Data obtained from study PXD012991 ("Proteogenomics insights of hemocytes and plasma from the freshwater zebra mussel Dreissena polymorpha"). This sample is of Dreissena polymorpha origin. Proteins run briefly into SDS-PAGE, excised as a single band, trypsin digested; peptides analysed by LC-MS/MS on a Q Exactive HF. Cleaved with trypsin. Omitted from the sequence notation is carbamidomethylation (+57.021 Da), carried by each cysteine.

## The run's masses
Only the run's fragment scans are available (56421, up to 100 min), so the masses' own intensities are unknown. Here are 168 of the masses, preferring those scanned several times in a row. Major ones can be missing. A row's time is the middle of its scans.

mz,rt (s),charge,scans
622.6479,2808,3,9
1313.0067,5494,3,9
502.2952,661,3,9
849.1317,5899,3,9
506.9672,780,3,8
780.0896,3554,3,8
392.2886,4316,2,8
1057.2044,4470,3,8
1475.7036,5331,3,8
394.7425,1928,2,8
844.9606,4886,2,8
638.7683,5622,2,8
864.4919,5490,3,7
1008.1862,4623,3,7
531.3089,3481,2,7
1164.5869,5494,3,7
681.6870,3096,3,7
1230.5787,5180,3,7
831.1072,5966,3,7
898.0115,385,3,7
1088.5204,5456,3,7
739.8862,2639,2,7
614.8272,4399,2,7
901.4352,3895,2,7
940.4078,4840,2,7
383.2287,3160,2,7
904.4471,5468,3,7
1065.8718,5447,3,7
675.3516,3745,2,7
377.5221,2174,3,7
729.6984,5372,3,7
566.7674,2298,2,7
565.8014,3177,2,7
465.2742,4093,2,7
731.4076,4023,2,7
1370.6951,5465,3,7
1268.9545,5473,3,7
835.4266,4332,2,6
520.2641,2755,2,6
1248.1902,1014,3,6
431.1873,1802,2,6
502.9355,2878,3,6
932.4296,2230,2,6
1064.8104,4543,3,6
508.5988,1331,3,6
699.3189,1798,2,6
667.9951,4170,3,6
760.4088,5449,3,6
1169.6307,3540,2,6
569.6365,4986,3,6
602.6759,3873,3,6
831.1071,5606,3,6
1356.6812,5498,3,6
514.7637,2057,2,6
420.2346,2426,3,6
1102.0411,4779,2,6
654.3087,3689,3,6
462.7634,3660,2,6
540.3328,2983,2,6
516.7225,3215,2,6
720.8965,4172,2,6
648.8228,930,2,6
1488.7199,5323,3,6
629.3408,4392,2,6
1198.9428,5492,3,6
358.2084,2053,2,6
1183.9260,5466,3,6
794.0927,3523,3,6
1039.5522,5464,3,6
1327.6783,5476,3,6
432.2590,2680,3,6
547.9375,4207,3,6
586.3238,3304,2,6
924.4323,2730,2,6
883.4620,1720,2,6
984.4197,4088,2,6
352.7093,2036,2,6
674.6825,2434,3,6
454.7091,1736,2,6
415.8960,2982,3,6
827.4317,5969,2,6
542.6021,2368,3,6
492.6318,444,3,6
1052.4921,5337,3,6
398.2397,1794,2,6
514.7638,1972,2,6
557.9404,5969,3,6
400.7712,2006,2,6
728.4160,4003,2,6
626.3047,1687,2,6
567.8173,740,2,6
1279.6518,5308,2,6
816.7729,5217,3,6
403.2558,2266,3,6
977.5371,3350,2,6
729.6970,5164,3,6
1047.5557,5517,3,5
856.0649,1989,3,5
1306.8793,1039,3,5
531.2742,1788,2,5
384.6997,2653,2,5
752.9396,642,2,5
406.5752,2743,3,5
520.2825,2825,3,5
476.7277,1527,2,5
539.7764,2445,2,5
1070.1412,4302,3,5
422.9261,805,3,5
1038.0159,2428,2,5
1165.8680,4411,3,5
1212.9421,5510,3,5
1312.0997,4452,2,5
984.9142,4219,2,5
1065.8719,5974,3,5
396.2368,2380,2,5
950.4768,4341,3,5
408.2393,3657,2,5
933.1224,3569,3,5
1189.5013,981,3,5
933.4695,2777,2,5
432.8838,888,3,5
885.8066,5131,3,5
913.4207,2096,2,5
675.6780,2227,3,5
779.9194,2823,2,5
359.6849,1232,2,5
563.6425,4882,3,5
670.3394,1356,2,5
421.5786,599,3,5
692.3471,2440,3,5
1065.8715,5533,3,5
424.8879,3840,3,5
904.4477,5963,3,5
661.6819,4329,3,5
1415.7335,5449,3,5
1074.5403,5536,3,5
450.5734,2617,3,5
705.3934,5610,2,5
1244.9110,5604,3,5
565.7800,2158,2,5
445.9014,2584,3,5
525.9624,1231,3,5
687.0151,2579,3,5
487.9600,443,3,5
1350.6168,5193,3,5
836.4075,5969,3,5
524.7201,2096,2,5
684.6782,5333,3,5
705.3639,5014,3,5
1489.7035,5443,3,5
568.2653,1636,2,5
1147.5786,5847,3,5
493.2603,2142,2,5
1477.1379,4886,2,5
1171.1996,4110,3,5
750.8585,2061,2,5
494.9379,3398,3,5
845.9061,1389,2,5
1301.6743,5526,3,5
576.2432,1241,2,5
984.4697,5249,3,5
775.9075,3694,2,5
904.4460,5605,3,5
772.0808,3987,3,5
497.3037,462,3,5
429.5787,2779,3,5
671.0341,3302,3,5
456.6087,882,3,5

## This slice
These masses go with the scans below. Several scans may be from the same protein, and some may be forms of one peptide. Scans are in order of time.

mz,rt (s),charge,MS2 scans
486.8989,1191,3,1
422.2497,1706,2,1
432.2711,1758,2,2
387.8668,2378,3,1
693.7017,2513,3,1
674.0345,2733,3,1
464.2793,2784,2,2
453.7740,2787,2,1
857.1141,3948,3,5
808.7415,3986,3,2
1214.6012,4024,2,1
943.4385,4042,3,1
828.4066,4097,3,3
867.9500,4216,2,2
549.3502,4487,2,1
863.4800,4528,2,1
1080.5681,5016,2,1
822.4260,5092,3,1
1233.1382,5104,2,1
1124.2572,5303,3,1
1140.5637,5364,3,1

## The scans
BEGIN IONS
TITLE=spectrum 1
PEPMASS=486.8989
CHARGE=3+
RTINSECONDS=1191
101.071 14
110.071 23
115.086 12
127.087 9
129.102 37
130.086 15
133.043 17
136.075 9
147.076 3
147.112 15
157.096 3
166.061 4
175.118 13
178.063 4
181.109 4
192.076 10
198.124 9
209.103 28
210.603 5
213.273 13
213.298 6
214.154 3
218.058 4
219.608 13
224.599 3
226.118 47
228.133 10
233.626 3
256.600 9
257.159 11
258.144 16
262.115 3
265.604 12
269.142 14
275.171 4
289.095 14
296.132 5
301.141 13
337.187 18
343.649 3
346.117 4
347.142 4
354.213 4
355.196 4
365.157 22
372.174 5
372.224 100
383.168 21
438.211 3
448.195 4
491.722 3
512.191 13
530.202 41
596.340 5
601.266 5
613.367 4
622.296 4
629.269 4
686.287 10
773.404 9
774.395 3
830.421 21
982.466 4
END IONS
Possible sequences:
* AHSSM[Oxidation]VGCQLPQK [99%]
Protein: Phosphoglycerate kinase (DPMN_103136, A0A9D4H9A4)
Fragment ions: 372.224 (y3) | 226.118 (internal-PQ) | 530.202 (b5) | 129.102 (y1-H2O) | 209.103 (b2) | 110.071 (immonium H) | 365.157 (b4-H2O) | 383.168 (b4) | 830.421 (y7) | 133.043 (immonium C(cam)) | 258.144 (y2-NH3) | 147.112 (y1) | 130.086 (y1-NH3) | 101.071 (immonium Q) | 289.095 (internal-CQ) | 512.191 (b5-H2O) | 265.604 (b5 2+) | 257.159 (y2-H2O) | 686.287 (b7) | 198.124 (internal-PQ-CO) | 256.600 (b5-H2O 2+) | 773.404 (y6) | 596.340 (y5-NH3) | 296.132 (b3) | 346.117 (internal-GCQ) | 275.171 (y2) | 355.196 (y3-NH3) | 629.269 (b6) | 613.367 (y5) | 354.213 (y3-H2O) | 181.109 (a2) | 622.296 (b7-CH4SO) | 218.058 (internal-GC) | 343.649 (b7 2+) | 157.096 (internal-VG)

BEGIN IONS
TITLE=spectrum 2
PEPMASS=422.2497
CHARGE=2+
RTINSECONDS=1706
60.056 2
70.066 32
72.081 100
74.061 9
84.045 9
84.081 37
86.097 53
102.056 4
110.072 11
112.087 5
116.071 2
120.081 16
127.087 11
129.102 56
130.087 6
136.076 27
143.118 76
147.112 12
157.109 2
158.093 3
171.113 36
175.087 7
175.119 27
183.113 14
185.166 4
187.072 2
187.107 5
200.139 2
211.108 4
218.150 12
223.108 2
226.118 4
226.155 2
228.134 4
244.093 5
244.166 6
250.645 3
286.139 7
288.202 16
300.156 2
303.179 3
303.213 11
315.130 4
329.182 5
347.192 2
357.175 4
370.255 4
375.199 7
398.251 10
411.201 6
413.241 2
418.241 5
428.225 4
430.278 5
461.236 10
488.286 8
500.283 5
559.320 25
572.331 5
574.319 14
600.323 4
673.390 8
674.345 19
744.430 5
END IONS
Possible sequences:
* VAVLNEAK [99%]
Protein: Vacuolar protein sorting-associated protein 16 homolog (DPMN_074824, A0A9D3YFQ0)
Fragment ions: 72.081 (immonium V) | 143.118 (a2) | 129.102 (y1-H2O) | 86.097 (immonium L/I) | 84.081 (immonium K-NH3) | 171.113 (b2) | 574.319 (y5) | 147.112 (y1) | 218.150 (y2) | 461.236 (y4) | 84.045 (immonium E-H2O) | 673.390 (y6) | 130.087 (y1-NH3) | 244.093 (internal-NE) | 329.182 (y3-H2O) | 744.430 (y7) | 228.134 (internal-LN) | 315.130 (internal-NEA) | 102.056 (immonium E) | 200.139 (y2-H2O) | 413.241 (precursor-H2O 2+) | 347.192 (y3)
Another precursor seems to contribute: AVDALAER, charge 2, m/z 422.73; its peaks: 175.119 (y1) | 286.139 (b3) | 357.175 (b4) | 375.199 (y3) | 488.286 (y4) | 559.320 (y5) | 674.345 (y6)

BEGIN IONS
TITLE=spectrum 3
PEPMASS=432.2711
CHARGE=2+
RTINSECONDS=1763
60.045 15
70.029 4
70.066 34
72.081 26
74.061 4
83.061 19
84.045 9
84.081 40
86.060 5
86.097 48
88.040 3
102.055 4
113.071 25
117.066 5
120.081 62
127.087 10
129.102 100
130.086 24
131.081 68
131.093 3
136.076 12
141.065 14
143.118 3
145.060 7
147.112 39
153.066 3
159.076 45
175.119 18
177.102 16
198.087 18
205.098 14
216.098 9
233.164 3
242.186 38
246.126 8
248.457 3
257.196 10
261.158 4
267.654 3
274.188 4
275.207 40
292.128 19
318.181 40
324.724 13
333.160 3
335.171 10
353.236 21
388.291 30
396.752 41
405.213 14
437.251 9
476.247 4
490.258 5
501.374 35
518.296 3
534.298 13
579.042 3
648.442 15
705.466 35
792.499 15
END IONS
Possible sequences:
* ASGFLLKK [99%]
Protein: Phosphoglycerate kinase (DPMN_103136, A0A9D4H9A4)
Fragment ions: 129.102 (y1-H2O) | 131.081 (a2) | 120.081 (immonium F) | 86.097 (immonium L/I) | 159.076 (b2) | 396.752 (y7 2+) | 84.081 (immonium K-NH3) | 275.207 (y2) | 318.181 (internal-GFL) | 147.112 (y1) | 242.186 (internal-LK) | 501.374 (y4) | 705.466 (y6) | 388.291 (y3) | 130.086 (y1-NH3) | 353.236 (y6 2+) | 292.128 (internal-SGF) | 198.087 (b3-H2O) | 177.102 (internal-GF-CO) | 60.045 (immonium S) | 792.499 (y7) | 648.442 (y5) | 405.213 (internal-SGFL) | 205.098 (internal-GF) | 141.065 (b2-H2O) | 324.724 (y5 2+) | 257.196 (y2-H2O) | 216.098 (b3) | 145.060 (internal-SG) | 117.066 (internal-SG-CO) | 261.158 (internal-FL) | 476.247 (b5) | 233.164 (internal-FL-CO)

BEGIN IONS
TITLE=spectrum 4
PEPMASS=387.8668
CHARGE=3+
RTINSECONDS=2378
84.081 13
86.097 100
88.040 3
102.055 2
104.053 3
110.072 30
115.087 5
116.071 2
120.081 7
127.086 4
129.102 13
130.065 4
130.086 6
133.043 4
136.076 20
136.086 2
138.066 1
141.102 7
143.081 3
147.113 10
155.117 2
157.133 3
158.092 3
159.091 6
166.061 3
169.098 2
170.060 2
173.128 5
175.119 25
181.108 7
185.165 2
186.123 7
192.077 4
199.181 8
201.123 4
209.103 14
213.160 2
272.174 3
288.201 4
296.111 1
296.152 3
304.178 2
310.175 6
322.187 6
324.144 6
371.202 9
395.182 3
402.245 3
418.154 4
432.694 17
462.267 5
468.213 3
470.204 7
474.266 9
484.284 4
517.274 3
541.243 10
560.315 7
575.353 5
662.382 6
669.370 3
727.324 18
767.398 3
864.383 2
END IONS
Possible sequences:
* ILAHWACYK [99%]
Protein: Vacuolar protein sorting-associated protein 16 homolog (DPMN_074824, A0A9D3YFQ0)
Fragment ions: 86.097 (immonium L/I) | 110.072 (immonium H) | 136.076 (immonium Y) | 727.324 (y5) | 432.694 (y6 2+) | 209.103 (internal-AH) | 84.081 (immonium K-NH3) | 129.102 (y1-H2O) | 541.243 (y4) | 147.113 (y1) | 199.181 (a2) | 470.204 (y3) | 181.108 (internal-AH-CO) | 130.086 (y1-NH3) | 310.175 (y2) | 324.144 (internal-HW) | 159.091 (immonium W) | 322.187 (internal-LAH) | 418.154 (internal-WAC) | 133.043 (immonium C(cam)) | 395.182 (internal-AHW) | 468.213 (y7 2+) | 296.152 (internal-HW-CO) | 864.383 (y6)

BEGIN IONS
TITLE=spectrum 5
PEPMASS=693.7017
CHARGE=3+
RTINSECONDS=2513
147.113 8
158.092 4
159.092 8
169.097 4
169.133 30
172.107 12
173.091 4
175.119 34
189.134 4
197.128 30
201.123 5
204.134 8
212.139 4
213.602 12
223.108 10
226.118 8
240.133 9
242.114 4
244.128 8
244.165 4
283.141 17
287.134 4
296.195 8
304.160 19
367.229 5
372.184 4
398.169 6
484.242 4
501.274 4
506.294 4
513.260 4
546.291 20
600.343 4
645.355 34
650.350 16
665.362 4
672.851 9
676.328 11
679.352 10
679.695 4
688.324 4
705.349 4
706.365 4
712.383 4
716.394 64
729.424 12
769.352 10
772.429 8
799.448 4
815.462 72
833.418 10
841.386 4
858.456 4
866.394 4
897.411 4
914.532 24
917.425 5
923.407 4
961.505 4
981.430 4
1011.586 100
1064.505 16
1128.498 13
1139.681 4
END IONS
Possible sequences:
* [Carbamyl]-KQDKYSM[Oxidation]KPVVAVLEER [65%]
* KQDKYSM[Oxidation]K[Carbamyl]PVVAVLEER [25%]
* something unlisted [10%]
Protein: Phosphoglycerate kinase (DPMN_103136, A0A9D4H9A4)
Fragment ions for the leading candidate: 1011.586 (y9) | 815.462 (y7) | 716.394 (y6) | 175.119 (y1) | 645.355 (y5) | 197.128 (internal-PV) | 169.133 (internal-PV-CO) | 914.532 (y8) | 546.291 (y4) | 304.160 (y2) | 283.141 (b2-NH3) | 172.107 (b1) | 296.195 (internal-PVV) | 244.128 (internal-DK) | 398.169 (b3-NH3) | 1139.681 (y10) | 923.407 (b7-NH3) | 706.365 (b5) | 287.134 (y2-NH3) | 158.092 (y1-NH3) | 506.294 (y9 2+)

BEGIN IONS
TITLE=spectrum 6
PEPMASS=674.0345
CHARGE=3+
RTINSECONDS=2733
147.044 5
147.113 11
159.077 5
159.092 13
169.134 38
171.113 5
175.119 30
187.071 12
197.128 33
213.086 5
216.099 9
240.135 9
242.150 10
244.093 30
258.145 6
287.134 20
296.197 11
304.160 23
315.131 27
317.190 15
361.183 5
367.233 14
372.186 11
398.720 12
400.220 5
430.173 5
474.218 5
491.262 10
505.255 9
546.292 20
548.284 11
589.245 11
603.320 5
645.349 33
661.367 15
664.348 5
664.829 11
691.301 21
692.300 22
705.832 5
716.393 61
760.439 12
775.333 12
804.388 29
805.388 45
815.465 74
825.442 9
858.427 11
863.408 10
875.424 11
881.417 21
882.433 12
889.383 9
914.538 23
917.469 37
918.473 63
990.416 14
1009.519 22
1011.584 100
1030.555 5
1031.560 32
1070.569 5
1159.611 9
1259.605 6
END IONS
Possible sequences:
* KQDKYSMKPVVAVLEER [99%]
Protein: Phosphoglycerate kinase (DPMN_103136, A0A9D4H9A4)
Fragment ions: 1011.584 (y9) | 815.465 (y7) | 716.393 (y6) | 645.349 (y5) | 175.119 (y1) | 914.538 (y8) | 304.160 (y2) | 1009.519 (b8) | 881.417 (b7) | 287.134 (y2-NH3) | 546.292 (y4) | 367.233 (internal-PVVA) | 296.197 (internal-PVV) | 372.186 (b3) | 863.408 (b7-H2O) | 505.255 (b8 2+) | 240.135 (b2-NH3) | 603.320 (b10 2+)
Another precursor seems to contribute: GEGAILLNSEGER, charge 2, m/z 672.84; its peaks: 187.071 (b2) | 244.093 (b3) | 315.131 (b4) | 361.183 (y3) | 691.301 (y6) | 804.388 (y7) | 917.469 (y8) | 1030.555 (y9)

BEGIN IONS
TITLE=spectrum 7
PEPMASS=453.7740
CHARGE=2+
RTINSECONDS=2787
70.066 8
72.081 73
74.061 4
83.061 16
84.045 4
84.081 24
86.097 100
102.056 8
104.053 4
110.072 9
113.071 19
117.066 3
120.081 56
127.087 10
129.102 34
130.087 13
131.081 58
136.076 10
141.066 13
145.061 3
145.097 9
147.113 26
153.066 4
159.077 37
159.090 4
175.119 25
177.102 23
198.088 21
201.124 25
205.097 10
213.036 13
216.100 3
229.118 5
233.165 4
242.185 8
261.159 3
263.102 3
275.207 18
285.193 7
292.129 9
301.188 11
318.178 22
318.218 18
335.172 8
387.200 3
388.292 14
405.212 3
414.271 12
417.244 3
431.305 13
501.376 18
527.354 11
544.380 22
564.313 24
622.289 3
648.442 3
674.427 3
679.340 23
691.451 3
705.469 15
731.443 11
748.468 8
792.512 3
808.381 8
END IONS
Against scan 3, this peptide measures about 43.01 Da heavier. Shared peaks include that scan's b2, b3 and y1. Moved by the same mass: scan 3's y2 to 318.218, y3 to 431.305, y4 to 544.380, y5 to 691.451, y6 to 748.468.
Possible sequences:
* ASGFLLK[Carbamyl]K [90%]
Protein: Phosphoglycerate kinase (DPMN_103136, A0A9D4H9A4)
Fragment ions: 86.097 (immonium L/I) | 131.081 (a2) | 120.081 (immonium F) | 159.077 (b2) | 129.102 (y1-H2O) | 147.113 (y1) | 84.081 (immonium K-NH3) | 177.102 (internal-GF-CO) | 544.380 (y4) | 198.088 (b3-H2O) | 318.218 (y2) | 431.305 (y3) | 130.087 (y1-NH3) | 141.066 (b2-H2O) | 414.271 (y3-NH3) | 527.354 (y4-NH3) | 731.443 (y6-NH3) | 301.188 (y2-NH3) | 205.097 (internal-GF) | 292.129 (internal-SGF) | 748.468 (y6) | 285.193 (internal-LK[Carbamyl]) | 233.165 (internal-FL-CO) | 674.427 (y5-NH3) | 405.212 (internal-SGFL) | 691.451 (y5) | 261.159 (internal-FL) | 145.061 (internal-SG) | 117.066 (internal-SG-CO) | 216.100 (b3)

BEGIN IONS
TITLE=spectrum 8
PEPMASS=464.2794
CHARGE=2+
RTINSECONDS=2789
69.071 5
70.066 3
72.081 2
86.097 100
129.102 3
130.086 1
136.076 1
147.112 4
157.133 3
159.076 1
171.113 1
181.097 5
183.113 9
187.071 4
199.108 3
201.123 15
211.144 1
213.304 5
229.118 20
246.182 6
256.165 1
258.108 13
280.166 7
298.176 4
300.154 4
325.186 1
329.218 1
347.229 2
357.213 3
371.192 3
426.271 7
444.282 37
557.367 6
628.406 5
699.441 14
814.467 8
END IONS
Possible sequences:
* IDAALPTVK [99%]
Protein: Phosphoglycerate kinase (DPMN_103136, A0A9D4H9A4)
Fragment ions: 86.097 (immonium L/I) | 444.282 (y4) | 229.118 (b2) | 201.123 (a2) | 699.441 (y7) | 258.108 (internal-DAA) | 814.467 (y8) | 426.271 (y4-H2O) | 280.166 (internal-PTV-H2O) | 557.367 (y5) | 246.182 (y2) | 628.406 (y6) | 181.097 (internal-PT-H2O) | 300.154 (b3) | 187.071 (internal-DA) | 147.112 (y1) | 298.176 (internal-PTV) | 199.108 (internal-PT) | 129.102 (y1-H2O) | 371.192 (b4) | 70.066 (immonium P) | 347.229 (y3) | 72.081 (immonium V) | 159.076 (internal-DA-CO) | 329.218 (y3-H2O) | 171.113 (internal-PT-CO) | 211.144 (internal-LP) | 256.165 (internal-AAL) | 130.086 (y1-NH3)

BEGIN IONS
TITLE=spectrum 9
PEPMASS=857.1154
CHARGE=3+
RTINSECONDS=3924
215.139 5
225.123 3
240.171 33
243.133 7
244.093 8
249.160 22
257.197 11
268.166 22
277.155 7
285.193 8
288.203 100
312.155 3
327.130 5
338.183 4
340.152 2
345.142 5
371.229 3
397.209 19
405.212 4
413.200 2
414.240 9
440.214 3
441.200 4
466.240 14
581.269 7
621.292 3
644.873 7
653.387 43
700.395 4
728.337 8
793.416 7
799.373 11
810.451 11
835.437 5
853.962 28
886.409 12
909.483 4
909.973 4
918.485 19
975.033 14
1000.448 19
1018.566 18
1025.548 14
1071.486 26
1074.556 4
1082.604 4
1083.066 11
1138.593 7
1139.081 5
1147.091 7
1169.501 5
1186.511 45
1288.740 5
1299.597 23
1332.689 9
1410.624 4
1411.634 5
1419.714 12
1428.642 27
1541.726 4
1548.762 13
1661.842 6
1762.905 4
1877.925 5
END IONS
Possible sequences: no reliable match

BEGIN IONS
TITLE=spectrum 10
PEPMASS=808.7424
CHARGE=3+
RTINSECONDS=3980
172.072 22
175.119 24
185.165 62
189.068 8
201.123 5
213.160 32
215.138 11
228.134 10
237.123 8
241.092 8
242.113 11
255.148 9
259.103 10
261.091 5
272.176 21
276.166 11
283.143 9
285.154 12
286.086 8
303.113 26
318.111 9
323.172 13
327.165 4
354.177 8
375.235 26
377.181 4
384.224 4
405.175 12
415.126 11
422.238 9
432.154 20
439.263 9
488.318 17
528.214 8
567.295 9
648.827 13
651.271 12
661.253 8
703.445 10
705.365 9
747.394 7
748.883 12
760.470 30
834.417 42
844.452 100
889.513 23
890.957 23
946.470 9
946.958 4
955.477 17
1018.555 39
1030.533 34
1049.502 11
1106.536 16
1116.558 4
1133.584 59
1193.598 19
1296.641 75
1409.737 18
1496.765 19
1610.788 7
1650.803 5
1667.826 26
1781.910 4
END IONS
Possible sequences:
* VLNGMEIGNSLYDEEGSKIVTR [99%]
Protein: Phosphoglycerate kinase (DPMN_103136, A0A9D4H9A4)
Fragment ions: 1296.641 (y11) | 185.165 (a2) | 1133.584 (y10) | 834.417 (y15 2+) | 1018.555 (y9) | 213.160 (b2) | 760.470 (y7) | 303.113 (internal-NGM) | 1667.826 (y15) | 375.235 (y3) | 175.119 (y1) | 889.513 (y8) | 890.957 (y16 2+) | 172.072 (internal-NG) | 432.154 (internal-NGME) | 1496.765 (y13) | 1409.737 (y12) | 488.318 (y4) | 955.477 (y17 2+) | 1106.536 (y20 2+) | 648.827 (y11 2+) | 285.154 (internal-LNG) | 748.883 (y13 2+) | 276.166 (y2) | 1049.502 (y19 2+) | 228.134 (internal-LN) | 703.445 (y6) | 259.103 (internal-GNS) | 318.111 (internal-GME) | 946.470 (y17-H2O 2+) | 705.365 (y12 2+) | 567.295 (y10 2+) | 189.068 (internal-GM) | 241.092 (internal-GNS-H2O) | 1610.788 (y14) | 201.123 (internal-SL) | 261.091 (internal-ME) | 1650.803 (y15-NH3) | 384.224 (b4) | 1116.558 (y10-NH3) | 946.958 (y17-NH3 2+)

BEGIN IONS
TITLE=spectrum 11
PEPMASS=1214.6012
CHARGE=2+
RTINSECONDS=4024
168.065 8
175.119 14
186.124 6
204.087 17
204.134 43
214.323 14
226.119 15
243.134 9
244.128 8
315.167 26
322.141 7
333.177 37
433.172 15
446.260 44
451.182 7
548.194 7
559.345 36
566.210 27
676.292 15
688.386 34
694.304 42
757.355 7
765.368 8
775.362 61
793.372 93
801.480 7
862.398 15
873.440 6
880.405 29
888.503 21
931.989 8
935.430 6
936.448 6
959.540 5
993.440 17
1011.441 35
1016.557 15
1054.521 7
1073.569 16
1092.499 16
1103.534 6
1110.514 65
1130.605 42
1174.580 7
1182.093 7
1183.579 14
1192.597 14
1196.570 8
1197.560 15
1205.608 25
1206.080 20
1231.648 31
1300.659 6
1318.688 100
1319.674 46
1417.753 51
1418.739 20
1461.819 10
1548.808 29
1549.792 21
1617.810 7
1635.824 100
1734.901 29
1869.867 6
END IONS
Possible sequences:
* YGTEDKVSMVSTGGGASLELLEGK [99%]
Protein: Phosphoglycerate kinase (DPMN_103136, A0A9D4H9A4)
Fragment ions: 1318.688 (y14) | 1635.824 (y17) | 793.372 (b7) | 1110.514 (b10) | 775.362 (b7-H2O) | 1417.753 (y15) | 446.260 (y4) | 204.134 (y2) | 694.304 (b6) | 1130.605 (y12) | 333.177 (y3) | 559.345 (y5) | 1011.441 (b9) | 688.386 (y6) | 1231.648 (y13) | 1734.901 (y18) | 1548.808 (y16) | 880.405 (b8) | 566.210 (b5) | 315.167 (y3-H2O) | 888.503 (y8) | 1206.080 (precursor-NH3 2+) | 993.440 (b9-H2O) | 1092.499 (b10-H2O) | 433.172 (b4-H2O) | 862.398 (b8-H2O) | 1016.557 (y10) | 676.292 (b6-H2O) | 243.134 (internal-LE) | 244.128 (internal-DK) | 931.989 (y19 2+) | 451.182 (b4) | 548.194 (b5-H2O) | 322.141 (b3) | 801.480 (y7) | 1617.810 (y17-H2O) | 1869.867 (b19) | 186.124 (y2-H2O) | 935.430 (b19 2+) | 959.540 (y9)

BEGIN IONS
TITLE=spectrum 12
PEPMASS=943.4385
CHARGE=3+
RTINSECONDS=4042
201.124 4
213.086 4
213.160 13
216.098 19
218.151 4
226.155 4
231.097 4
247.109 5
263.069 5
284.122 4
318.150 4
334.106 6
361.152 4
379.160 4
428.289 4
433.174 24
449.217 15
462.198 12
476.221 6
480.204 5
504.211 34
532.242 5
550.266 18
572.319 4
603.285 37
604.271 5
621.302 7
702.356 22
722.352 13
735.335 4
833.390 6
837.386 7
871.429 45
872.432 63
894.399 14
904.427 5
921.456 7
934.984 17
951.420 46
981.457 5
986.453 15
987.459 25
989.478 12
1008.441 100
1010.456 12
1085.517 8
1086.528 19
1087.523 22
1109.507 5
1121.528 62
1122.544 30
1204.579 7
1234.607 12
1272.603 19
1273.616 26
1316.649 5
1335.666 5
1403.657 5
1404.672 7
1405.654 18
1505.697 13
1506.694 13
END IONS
Possible sequences:
* AVM[Oxidation]DAVVMATENGSTTIIGGGDTATCAAK [99%]
Protein: Phosphoglycerate kinase (DPMN_103136, A0A9D4H9A4)
Fragment ions: 1008.441 (y11) | 1121.528 (y12) | 951.420 (y10) | 603.285 (b6) | 504.211 (b5) | 987.459 (b10-H2O) | 433.174 (b4) | 702.356 (b7) | 550.266 (y5) | 449.217 (y4) | 894.399 (y9) | 722.352 (y7) | 1506.694 (y16-NH3) | 1234.607 (y13) | 989.478 (y21-H2O 2+) | 621.302 (y6) | 837.386 (y8) | 833.390 (b8) | 334.106 (internal-M[Oxidation]DA) | 476.221 (y10 2+) | 247.109 (internal-VM[Oxidation]) | 904.427 (b9) | 1335.666 (y14) | 263.069 (internal-M[Oxidation]D) | 604.271 (y6-NH3) | 218.151 (y2) | 318.150 (b3) | 231.097 (internal-TE) | 213.086 (internal-TE-H2O) | 201.124 (y2-NH3)

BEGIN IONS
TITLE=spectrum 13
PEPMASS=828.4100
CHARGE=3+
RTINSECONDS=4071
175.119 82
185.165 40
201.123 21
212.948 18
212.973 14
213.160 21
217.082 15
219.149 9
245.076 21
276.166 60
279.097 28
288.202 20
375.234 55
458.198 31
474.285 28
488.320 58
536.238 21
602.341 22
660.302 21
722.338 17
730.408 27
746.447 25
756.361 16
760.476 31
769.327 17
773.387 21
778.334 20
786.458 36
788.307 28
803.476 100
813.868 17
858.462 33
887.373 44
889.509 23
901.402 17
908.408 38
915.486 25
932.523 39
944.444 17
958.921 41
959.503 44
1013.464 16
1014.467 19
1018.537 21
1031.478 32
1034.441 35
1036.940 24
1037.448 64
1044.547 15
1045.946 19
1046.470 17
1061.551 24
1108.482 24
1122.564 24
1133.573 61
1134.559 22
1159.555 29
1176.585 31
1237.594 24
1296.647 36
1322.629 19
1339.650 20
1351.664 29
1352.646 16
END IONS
Against scan 10, this peptide measures about 59.00 Da heavier. Shared peaks include that scan's b2, y1, y2, y3 and y4.
Possible sequences:
* VLNGM[Oxidation]EIGNSLYDEEGSK[Carbamyl]IVTR [90%]
Protein: Phosphoglycerate kinase (DPMN_103136, A0A9D4H9A4)
Fragment ions: 803.476 (y7) | 175.119 (y1) | 276.166 (y2) | 488.320 (y4) | 375.234 (y3) | 185.165 (a2) | 932.523 (y8) | 1031.478 (b10) | 1176.585 (y10) | 1159.555 (y10-NH3) | 279.097 (internal-YD) | 915.486 (y8-NH3) | 746.447 (y6) | 1061.551 (y9) | 245.076 (internal-DE) | 213.160 (b2) | 660.302 (b6) | 201.123 (internal-SL) | 773.387 (b7) | 1339.650 (y11) | 1014.467 (b10-NH3) | 1322.629 (y11-NH3) | 1046.470 (b19-NH3 2+) | 944.444 (b9) | 1013.464 (b10-H2O) | 756.361 (b7-NH3) | 217.082 (internal-DE-CO)

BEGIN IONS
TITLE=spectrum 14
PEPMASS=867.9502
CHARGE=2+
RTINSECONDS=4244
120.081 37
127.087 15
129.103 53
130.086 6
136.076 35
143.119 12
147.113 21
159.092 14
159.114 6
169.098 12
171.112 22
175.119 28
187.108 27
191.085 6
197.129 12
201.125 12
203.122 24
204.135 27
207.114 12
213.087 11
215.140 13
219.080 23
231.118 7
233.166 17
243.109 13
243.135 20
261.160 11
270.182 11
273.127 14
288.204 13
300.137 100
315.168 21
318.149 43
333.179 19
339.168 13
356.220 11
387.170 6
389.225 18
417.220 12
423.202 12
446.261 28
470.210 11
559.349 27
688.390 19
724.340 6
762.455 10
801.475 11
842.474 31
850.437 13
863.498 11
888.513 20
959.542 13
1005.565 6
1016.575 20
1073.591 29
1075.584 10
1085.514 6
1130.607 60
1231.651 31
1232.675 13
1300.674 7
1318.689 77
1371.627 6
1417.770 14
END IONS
Against scan 11, the neutral mass is about 693.30 Da lighter. Recurring here: scan 11's y7, y8, y9, y10, y12, y13, y14 and y15. Moved by the same mass: that scan's b8 to 187.108 (b2 here), b10 to 417.220 (b4 here).
Possible sequences:
* VSMVSTGGGASLELLEGK [99%]
Protein: Phosphoglycerate kinase (DPMN_103136, A0A9D4H9A4)
Fragment ions: 300.137 (b3-H2O) | 1318.689 (y14) | 1130.607 (y12) | 129.103 (y1-H2O) | 318.149 (b3) | 1231.651 (y13) | 1073.591 (y11) | 446.261 (y4) | 187.108 (b2) | 559.349 (y5) | 204.135 (y2) | 203.122 (internal-MV-CO) | 219.080 (internal-SM) | 315.168 (y3-H2O) | 147.113 (y1) | 888.513 (y8) | 243.135 (internal-LE) | 1016.575 (y10) | 688.390 (y6) | 333.179 (y3) | 389.225 (a4) | 1417.770 (y15) | 215.140 (internal-LE-CO) | 243.109 (internal-GGGA) | 959.542 (y9) | 201.125 (internal-SL) | 417.220 (b4) | 169.098 (b2-H2O) | 356.220 (internal-LEL) | 801.475 (y7) | 231.118 (internal-MV) | 1300.674 (y14-H2O) | 159.114 (a2) | 191.085 (internal-SM-CO) | 130.086 (y1-NH3)

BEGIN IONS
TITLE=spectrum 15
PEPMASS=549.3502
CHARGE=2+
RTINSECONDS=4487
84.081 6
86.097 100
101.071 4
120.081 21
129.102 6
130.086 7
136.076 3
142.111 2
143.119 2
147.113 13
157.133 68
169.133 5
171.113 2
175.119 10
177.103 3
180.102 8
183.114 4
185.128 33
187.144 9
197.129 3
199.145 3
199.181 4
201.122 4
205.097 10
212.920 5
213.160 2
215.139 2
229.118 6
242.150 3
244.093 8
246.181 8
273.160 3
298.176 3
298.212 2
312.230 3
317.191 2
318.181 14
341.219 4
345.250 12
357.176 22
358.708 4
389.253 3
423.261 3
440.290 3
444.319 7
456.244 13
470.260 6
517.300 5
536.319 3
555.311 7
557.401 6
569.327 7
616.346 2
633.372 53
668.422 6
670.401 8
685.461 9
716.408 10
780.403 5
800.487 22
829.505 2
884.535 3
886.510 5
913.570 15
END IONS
Possible sequences:
* ALLDQLVVVK [99%]
Protein: UTP--glucose-1-phosphate uridylyltransferase (DPMN_088447, A0A9D4QXW2)
Fragment ions: 86.097 (immonium L/I) | 157.133 (a2) | 185.128 (b2) | 357.176 (internal-LDQ) | 800.487 (y7) | 913.570 (y8) | 147.113 (y1) | 456.244 (internal-DQLV) | 345.250 (y3) | 685.461 (y6) | 244.093 (internal-DQ) | 246.181 (y2) | 130.086 (y1-NH3) | 444.319 (y4) | 129.102 (y1-H2O) | 557.401 (y5) | 84.081 (immonium K-NH3) | 470.260 (internal-LLDQ) | 229.118 (internal-LD) | 101.071 (immonium Q) | 201.122 (internal-LD-CO) | 341.219 (internal-QLV) | 199.145 (internal-VV) | 312.230 (internal-LVV) | 440.290 (internal-QLVV) | 242.150 (internal-QL) | 213.160 (internal-LV) | 298.212 (b3)

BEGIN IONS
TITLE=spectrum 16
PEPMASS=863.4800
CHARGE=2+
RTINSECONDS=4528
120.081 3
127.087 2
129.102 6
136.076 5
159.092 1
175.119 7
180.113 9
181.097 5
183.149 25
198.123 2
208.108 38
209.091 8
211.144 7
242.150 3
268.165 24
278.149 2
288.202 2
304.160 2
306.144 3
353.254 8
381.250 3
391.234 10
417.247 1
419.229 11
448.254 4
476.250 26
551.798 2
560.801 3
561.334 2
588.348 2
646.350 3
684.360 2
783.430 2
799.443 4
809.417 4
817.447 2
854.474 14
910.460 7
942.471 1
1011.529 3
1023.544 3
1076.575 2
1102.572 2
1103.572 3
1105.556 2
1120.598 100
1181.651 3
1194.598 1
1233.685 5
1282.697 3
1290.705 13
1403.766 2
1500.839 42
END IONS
Possible sequences:
* QPPIGIPLTYTQLER [99%]
Protein: Vacuolar protein sorting-associated protein 16 homolog (DPMN_074824, A0A9D3YFQ0)
Fragment ions: 1120.598 (y9) | 1500.839 (y13) | 208.108 (b2-H2O) | 476.250 (b5-NH3) | 183.149 (internal-PI-CO) | 268.165 (internal-PIG) | 854.474 (precursor-H2O 2+) | 1290.705 (y11) | 419.229 (b4-NH3) | 209.091 (b2-NH3) | 175.119 (y1) | 910.460 (y7) | 211.144 (internal-PI) | 136.076 (immonium Y) | 1233.685 (y10) | 799.443 (y14 2+) | 809.417 (y6) | 381.250 (internal-PIGI) | 1181.651 (b11) | 242.150 (internal-QL) | 306.144 (b3-NH3) | 646.350 (y5) | 560.801 (y9 2+) | 1023.544 (y8) | 1103.572 (y9-NH3) | 198.123 (a2) | 1102.572 (y9-H2O) | 588.348 (b6-H2O) | 551.798 (y9-H2O 2+) | 304.160 (y2) | 417.247 (y3)

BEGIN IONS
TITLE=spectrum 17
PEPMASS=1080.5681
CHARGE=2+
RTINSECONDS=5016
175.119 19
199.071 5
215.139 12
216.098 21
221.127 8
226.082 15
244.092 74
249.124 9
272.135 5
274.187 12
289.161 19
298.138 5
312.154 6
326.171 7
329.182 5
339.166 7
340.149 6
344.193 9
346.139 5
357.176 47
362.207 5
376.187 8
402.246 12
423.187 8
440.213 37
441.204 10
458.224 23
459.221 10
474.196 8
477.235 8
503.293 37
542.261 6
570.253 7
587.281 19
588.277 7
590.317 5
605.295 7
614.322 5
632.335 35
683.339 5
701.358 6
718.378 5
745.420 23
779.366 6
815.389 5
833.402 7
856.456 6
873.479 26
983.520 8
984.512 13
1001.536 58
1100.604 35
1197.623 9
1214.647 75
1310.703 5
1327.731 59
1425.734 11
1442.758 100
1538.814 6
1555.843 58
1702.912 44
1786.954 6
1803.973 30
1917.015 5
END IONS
Possible sequences:
* NELTFLDLNVQQIETLNR [99%]
Protein: UTP--glucose-1-phosphate uridylyltransferase (DPMN_088447, A0A9D4QXW2)
Fragment ions: 1442.758 (y12) | 1214.647 (y10) | 244.092 (b2) | 1327.731 (y11) | 1555.843 (y13) | 1001.536 (y8) | 357.176 (b3) | 1702.912 (y14) | 503.293 (y4) | 440.213 (b4-H2O) | 1100.604 (y9) | 632.335 (y5) | 1803.973 (y15) | 873.479 (y7) | 745.420 (y6) | 458.224 (b4) | 216.098 (a2) | 289.161 (y2) | 175.119 (y1) | 587.281 (b5-H2O) | 226.082 (b2-H2O) | 984.512 (y8-NH3) | 402.246 (y3) | 215.139 (internal-LT) | 1425.734 (y12-NH3) | 1197.623 (y10-NH3) | 249.124 (internal-TF) | 221.127 (internal-TF-CO) | 477.235 (internal-TFLD) | 376.187 (internal-FLD) | 983.520 (y8-H2O) | 605.295 (b5) | 339.166 (b3-H2O) | 833.402 (b7) | 1538.814 (y13-NH3) | 856.456 (y7-NH3) | 340.149 (b3-NH3) | 1310.703 (y11-NH3) | 272.135 (y2-NH3) | 329.182 (a3) | 362.207 (internal-LTF) | 815.389 (b7-H2O) | 718.378 (b6) | 614.322 (y5-H2O)

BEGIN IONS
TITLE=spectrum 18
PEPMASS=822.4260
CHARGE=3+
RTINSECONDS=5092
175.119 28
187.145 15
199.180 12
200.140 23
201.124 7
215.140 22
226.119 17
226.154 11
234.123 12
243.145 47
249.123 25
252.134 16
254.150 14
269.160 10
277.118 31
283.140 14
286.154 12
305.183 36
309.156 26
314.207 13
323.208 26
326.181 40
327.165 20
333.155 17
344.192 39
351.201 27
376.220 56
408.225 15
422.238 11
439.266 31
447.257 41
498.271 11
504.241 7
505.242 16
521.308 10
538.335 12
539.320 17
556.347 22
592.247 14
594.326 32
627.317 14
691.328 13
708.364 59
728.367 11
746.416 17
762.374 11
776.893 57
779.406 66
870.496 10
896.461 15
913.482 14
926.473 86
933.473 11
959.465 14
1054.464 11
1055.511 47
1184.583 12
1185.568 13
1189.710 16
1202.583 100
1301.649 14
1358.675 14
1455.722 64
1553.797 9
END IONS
Possible sequences:
* AK[Carbamyl]TIVWNGPPGVFEFANFAAGTK [90%]
Protein: Phosphoglycerate kinase (DPMN_103136, A0A9D4H9A4)
Fragment ions: 1202.583 (y11) | 926.473 (y9) | 779.406 (y8) | 1455.722 (y14) | 708.364 (y7) | 776.893 (y15 2+) | 376.220 (y4) | 1055.511 (y10) | 243.145 (b2) | 447.257 (y5) | 326.181 (b3-H2O) | 344.192 (b3) | 305.183 (y3) | 594.326 (y6) | 439.266 (b4-H2O) | 277.118 (internal-FE) | 351.201 (internal-PPGV) | 309.156 (internal-GPPG) | 249.123 (internal-FE-CO) | 215.140 (internal-TI) | 556.347 (b5) | 327.165 (b3-NH3) | 226.119 (b2-NH3) | 333.155 (internal-FAN) | 539.320 (b5-NH3) | 252.134 (internal-GPP) | 187.145 (internal-TI-CO) | 896.461 (b8-NH3) | 913.482 (b8) | 1301.649 (y12) | 1358.675 (y13) | 254.150 (internal-PGV) | 627.317 (internal-PPGVFE) | 314.207 (internal-TIV) | 1185.568 (y11-NH3) | 1184.583 (y11-H2O) | 538.335 (b5-H2O) | 286.154 (internal-VW) | 762.374 (y8-NH3) | 498.271 (internal-PPGVF) | 728.367 (y14 2+)

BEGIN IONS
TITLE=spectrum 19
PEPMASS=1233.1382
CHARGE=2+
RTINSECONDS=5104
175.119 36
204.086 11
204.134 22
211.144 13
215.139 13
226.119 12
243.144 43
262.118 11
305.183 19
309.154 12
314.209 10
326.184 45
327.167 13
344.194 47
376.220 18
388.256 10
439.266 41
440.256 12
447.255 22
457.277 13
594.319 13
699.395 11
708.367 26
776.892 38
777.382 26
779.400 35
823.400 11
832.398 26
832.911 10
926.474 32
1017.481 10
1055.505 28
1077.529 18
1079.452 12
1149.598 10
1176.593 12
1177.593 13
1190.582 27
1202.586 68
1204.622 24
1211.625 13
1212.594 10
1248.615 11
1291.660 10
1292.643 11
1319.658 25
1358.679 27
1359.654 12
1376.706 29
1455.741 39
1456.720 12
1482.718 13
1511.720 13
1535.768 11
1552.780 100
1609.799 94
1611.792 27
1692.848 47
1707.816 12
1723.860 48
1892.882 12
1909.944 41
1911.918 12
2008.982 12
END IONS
Same neutral mass as scan 18, in a different charge state and at about the same time. Recurring here: that scan's y7, y8, y9, y10, y11, y13, y14 and y15 2+.
Possible sequences:
* AK[Carbamyl]TIVWNGPPGVFEFANFAAGTK [90%]
Protein: Phosphoglycerate kinase (DPMN_103136, A0A9D4H9A4)
Fragment ions: 1552.780 (y15) | 1609.799 (y16) | 1202.586 (y11) | 1723.860 (y17) | 344.194 (b3) | 326.184 (b3-H2O) | 243.144 (b2) | 1909.944 (y18) | 439.266 (b4-H2O) | 1455.741 (y14) | 776.892 (y15 2+) | 779.400 (y8) | 926.474 (y9) | 1055.505 (y10) | 1358.679 (y13) | 708.367 (y7) | 447.255 (y5) | 305.183 (y3) | 376.220 (y4) | 327.167 (b3-NH3) | 457.277 (b4) | 594.319 (y6) | 215.139 (internal-TI) | 1892.882 (y18-NH3) | 440.256 (b4-NH3) | 309.154 (internal-GPPG) | 2008.982 (y19) | 226.119 (b2-NH3) | 1535.768 (y15-NH3) | 262.118 (internal-NF) | 314.209 (internal-TIV)

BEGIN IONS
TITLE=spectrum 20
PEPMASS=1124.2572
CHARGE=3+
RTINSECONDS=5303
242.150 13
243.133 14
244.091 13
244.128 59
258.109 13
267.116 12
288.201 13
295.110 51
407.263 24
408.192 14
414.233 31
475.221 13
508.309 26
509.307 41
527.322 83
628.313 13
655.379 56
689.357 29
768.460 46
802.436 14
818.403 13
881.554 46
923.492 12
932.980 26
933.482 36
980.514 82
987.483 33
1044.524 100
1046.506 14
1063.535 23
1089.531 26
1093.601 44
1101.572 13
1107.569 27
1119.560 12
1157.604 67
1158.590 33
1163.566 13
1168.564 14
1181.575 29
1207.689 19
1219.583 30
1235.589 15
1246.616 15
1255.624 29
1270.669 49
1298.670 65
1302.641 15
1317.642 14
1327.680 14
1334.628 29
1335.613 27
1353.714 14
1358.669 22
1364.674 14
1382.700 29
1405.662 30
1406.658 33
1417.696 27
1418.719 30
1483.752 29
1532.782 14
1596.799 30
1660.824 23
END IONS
Possible sequences:
* VADKIQLIENMLDKVNEM[Oxidation]IIGGGM[Oxidation]AFTFLK [80%]
* VADKIQLIENM[Oxidation]LDKVNEMIIGGGM[Oxidation]AFTFLK [5%]
Protein: Phosphoglycerate kinase (DPMN_103136, A0A9D4H9A4)
Fragment ions for the leading candidate: 1044.524 (y10) | 527.322 (b5) | 980.514 (y10-CH4SO) | 1157.604 (y11) | 655.379 (b6) | 1270.669 (y12) | 881.554 (b8) | 768.460 (b7) | 1093.601 (y11-CH4SO) | 509.307 (b5-H2O) | 987.483 (y9) | 414.233 (b4) | 1596.799 (y15-CH4SO) | 1417.696 (y13) | 1107.569 (b19 2+) | 508.309 (y4) | 407.263 (y3) | 1660.824 (y15) | 1358.669 (b25 2+) | 1353.714 (y13-CH4SO) | 923.492 (y9-CH4SO)

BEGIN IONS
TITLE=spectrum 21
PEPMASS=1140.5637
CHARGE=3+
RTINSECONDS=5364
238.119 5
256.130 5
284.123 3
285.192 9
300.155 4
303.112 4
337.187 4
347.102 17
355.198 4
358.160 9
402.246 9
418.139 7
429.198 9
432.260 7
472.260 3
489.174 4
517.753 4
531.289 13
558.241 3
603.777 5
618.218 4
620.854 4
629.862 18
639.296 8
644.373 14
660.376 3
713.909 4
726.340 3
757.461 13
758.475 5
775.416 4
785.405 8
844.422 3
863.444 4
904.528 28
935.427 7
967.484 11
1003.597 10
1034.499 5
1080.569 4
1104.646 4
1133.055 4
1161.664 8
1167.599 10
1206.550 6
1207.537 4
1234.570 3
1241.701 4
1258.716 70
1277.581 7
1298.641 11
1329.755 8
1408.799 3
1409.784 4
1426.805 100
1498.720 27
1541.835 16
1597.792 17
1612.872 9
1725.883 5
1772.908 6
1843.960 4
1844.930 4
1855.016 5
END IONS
Possible sequences:
* IK[Carbamyl]FLDDCVGDAVEAACADPAPGTVFLLENLR [60%]
* [Carbamyl]-IKFLDDCVGDAVEAACADPAPGTVFLLENLR [30%]
Protein: Phosphoglycerate kinase (DPMN_103136, A0A9D4H9A4)
Fragment ions for the leading candidate: 1426.805 (y13) | 1258.716 (y11) | 904.528 (y7) | 629.862 (y11 2+) | 347.102 (internal-CAD) | 1541.835 (y14) | 644.373 (y5) | 531.289 (y4) | 757.461 (y6) | 1003.597 (y8) | 402.246 (y3) | 285.192 (b2) | 1612.872 (y15) | 1161.664 (y10) | 1329.755 (y12) | 639.296 (b11 2+) | 1277.581 (b11) | 432.260 (b3) | 418.139 (internal-ACAD) | 935.427 (b7) | 1772.908 (y16) | 1206.550 (b10) | 238.119 (internal-PGT-H2O) | 603.777 (b10 2+) | 256.130 (internal-PGT) | 1034.499 (b8) | 303.112 (internal-AAC) | 1241.701 (y11-NH3) | 1409.784 (y13-NH3) | 300.155 (internal-AVE) | 355.198 (internal-PGTV) | 517.753 (b8 2+) | 1104.646 (y9) | 713.909 (y13 2+) | 620.854 (y11-H2O 2+) | 284.123 (internal-ADP) | 1408.799 (y13-H2O) | 660.376 (b5)

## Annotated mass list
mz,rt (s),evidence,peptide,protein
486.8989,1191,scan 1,AHSSM[Oxidation]VGCQLPQK,Phosphoglycerate kinase (A0A9D4H9A4)
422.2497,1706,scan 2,VAVLNEAK,Vacuolar protein sorting-associated protein 16 homolog (A0A9D3YFQ0)
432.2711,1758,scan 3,ASGFLLKK,Phosphoglycerate kinase (A0A9D4H9A4)
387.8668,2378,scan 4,ILAHWACYK,Vacuolar protein sorting-associated protein 16 homolog (A0A9D3YFQ0)
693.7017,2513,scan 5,[Carbamyl]-KQDKYSM[Oxidation]KPVVAVLEER (site uncertain),Phosphoglycerate kinase (A0A9D4H9A4)
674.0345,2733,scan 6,KQDKYSMKPVVAVLEER,Phosphoglycerate kinase (A0A9D4H9A4)
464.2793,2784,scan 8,IDAALPTVK,Phosphoglycerate kinase (A0A9D4H9A4)
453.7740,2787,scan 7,ASGFLLK[Carbamyl]K,Phosphoglycerate kinase (A0A9D4H9A4)
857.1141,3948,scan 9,unlabelled,-
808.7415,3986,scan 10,VLNGMEIGNSLYDEEGSKIVTR,Phosphoglycerate kinase (A0A9D4H9A4)
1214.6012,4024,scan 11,YGTEDKVSMVSTGGGASLELLEGK,Phosphoglycerate kinase (A0A9D4H9A4)
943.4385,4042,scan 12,AVM[Oxidation]DAVVMATENGSTTIIGGGDTATCAAK,Phosphoglycerate kinase (A0A9D4H9A4)
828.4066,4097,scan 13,VLNGM[Oxidation]EIGNSLYDEEGSK[Carbamyl]IVTR,Phosphoglycerate kinase (A0A9D4H9A4)
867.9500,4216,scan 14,VSMVSTGGGASLELLEGK,Phosphoglycerate kinase (A0A9D4H9A4)
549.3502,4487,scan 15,ALLDQLVVVK,UTP--glucose-1-phosphate uridylyltransferase (A0A9D4QXW2)
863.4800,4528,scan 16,QPPIGIPLTYTQLER,Vacuolar protein sorting-associated protein 16 homolog (A0A9D3YFQ0)
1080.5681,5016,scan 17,NELTFLDLNVQQIETLNR,UTP--glucose-1-phosphate uridylyltransferase (A0A9D4QXW2)
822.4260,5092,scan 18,AK[Carbamyl]TIVWNGPPGVFEFANFAAGTK,Phosphoglycerate kinase (A0A9D4H9A4)
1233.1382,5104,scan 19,AK[Carbamyl]TIVWNGPPGVFEFANFAAGTK,Phosphoglycerate kinase (A0A9D4H9A4)
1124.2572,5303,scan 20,VADKIQLIENMLDKVNEM[Oxidation]IIGGGM[Oxidation]AFTFLK (site uncertain),Phosphoglycerate kinase (A0A9D4H9A4)
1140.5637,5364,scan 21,IK[Carbamyl]FLDDCVGDAVEAACADPAPGTVFLLENLR (site uncertain),Phosphoglycerate kinase (A0A9D4H9A4)

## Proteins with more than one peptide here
- Scans 1, 3, 5, 6, 7, 8, 10, 11, 12, 13, 14, 18, 19, 20 and 21: 11 peptides of Phosphoglycerate kinase (DPMN_103136, A0A9D4H9A4). These scans cover residues 39-47, 70-86, 91-121, 170-190, 215-266 and 329-404 of its 415 residues.
- Scans 2, 4 and 16: 3 peptides of Vacuolar protein sorting-associated protein 16 homolog (DPMN_074824, A0A9D3YFQ0). These scans cover residues 418-432, 469-477 and 632-639 of its 652 residues.
- Scans 15 and 17: 2 peptides of UTP--glucose-1-phosphate uridylyltransferase (DPMN_088447, A0A9D4QXW2). These scans cover residues 103-112 and 134-151 of its 603 residues.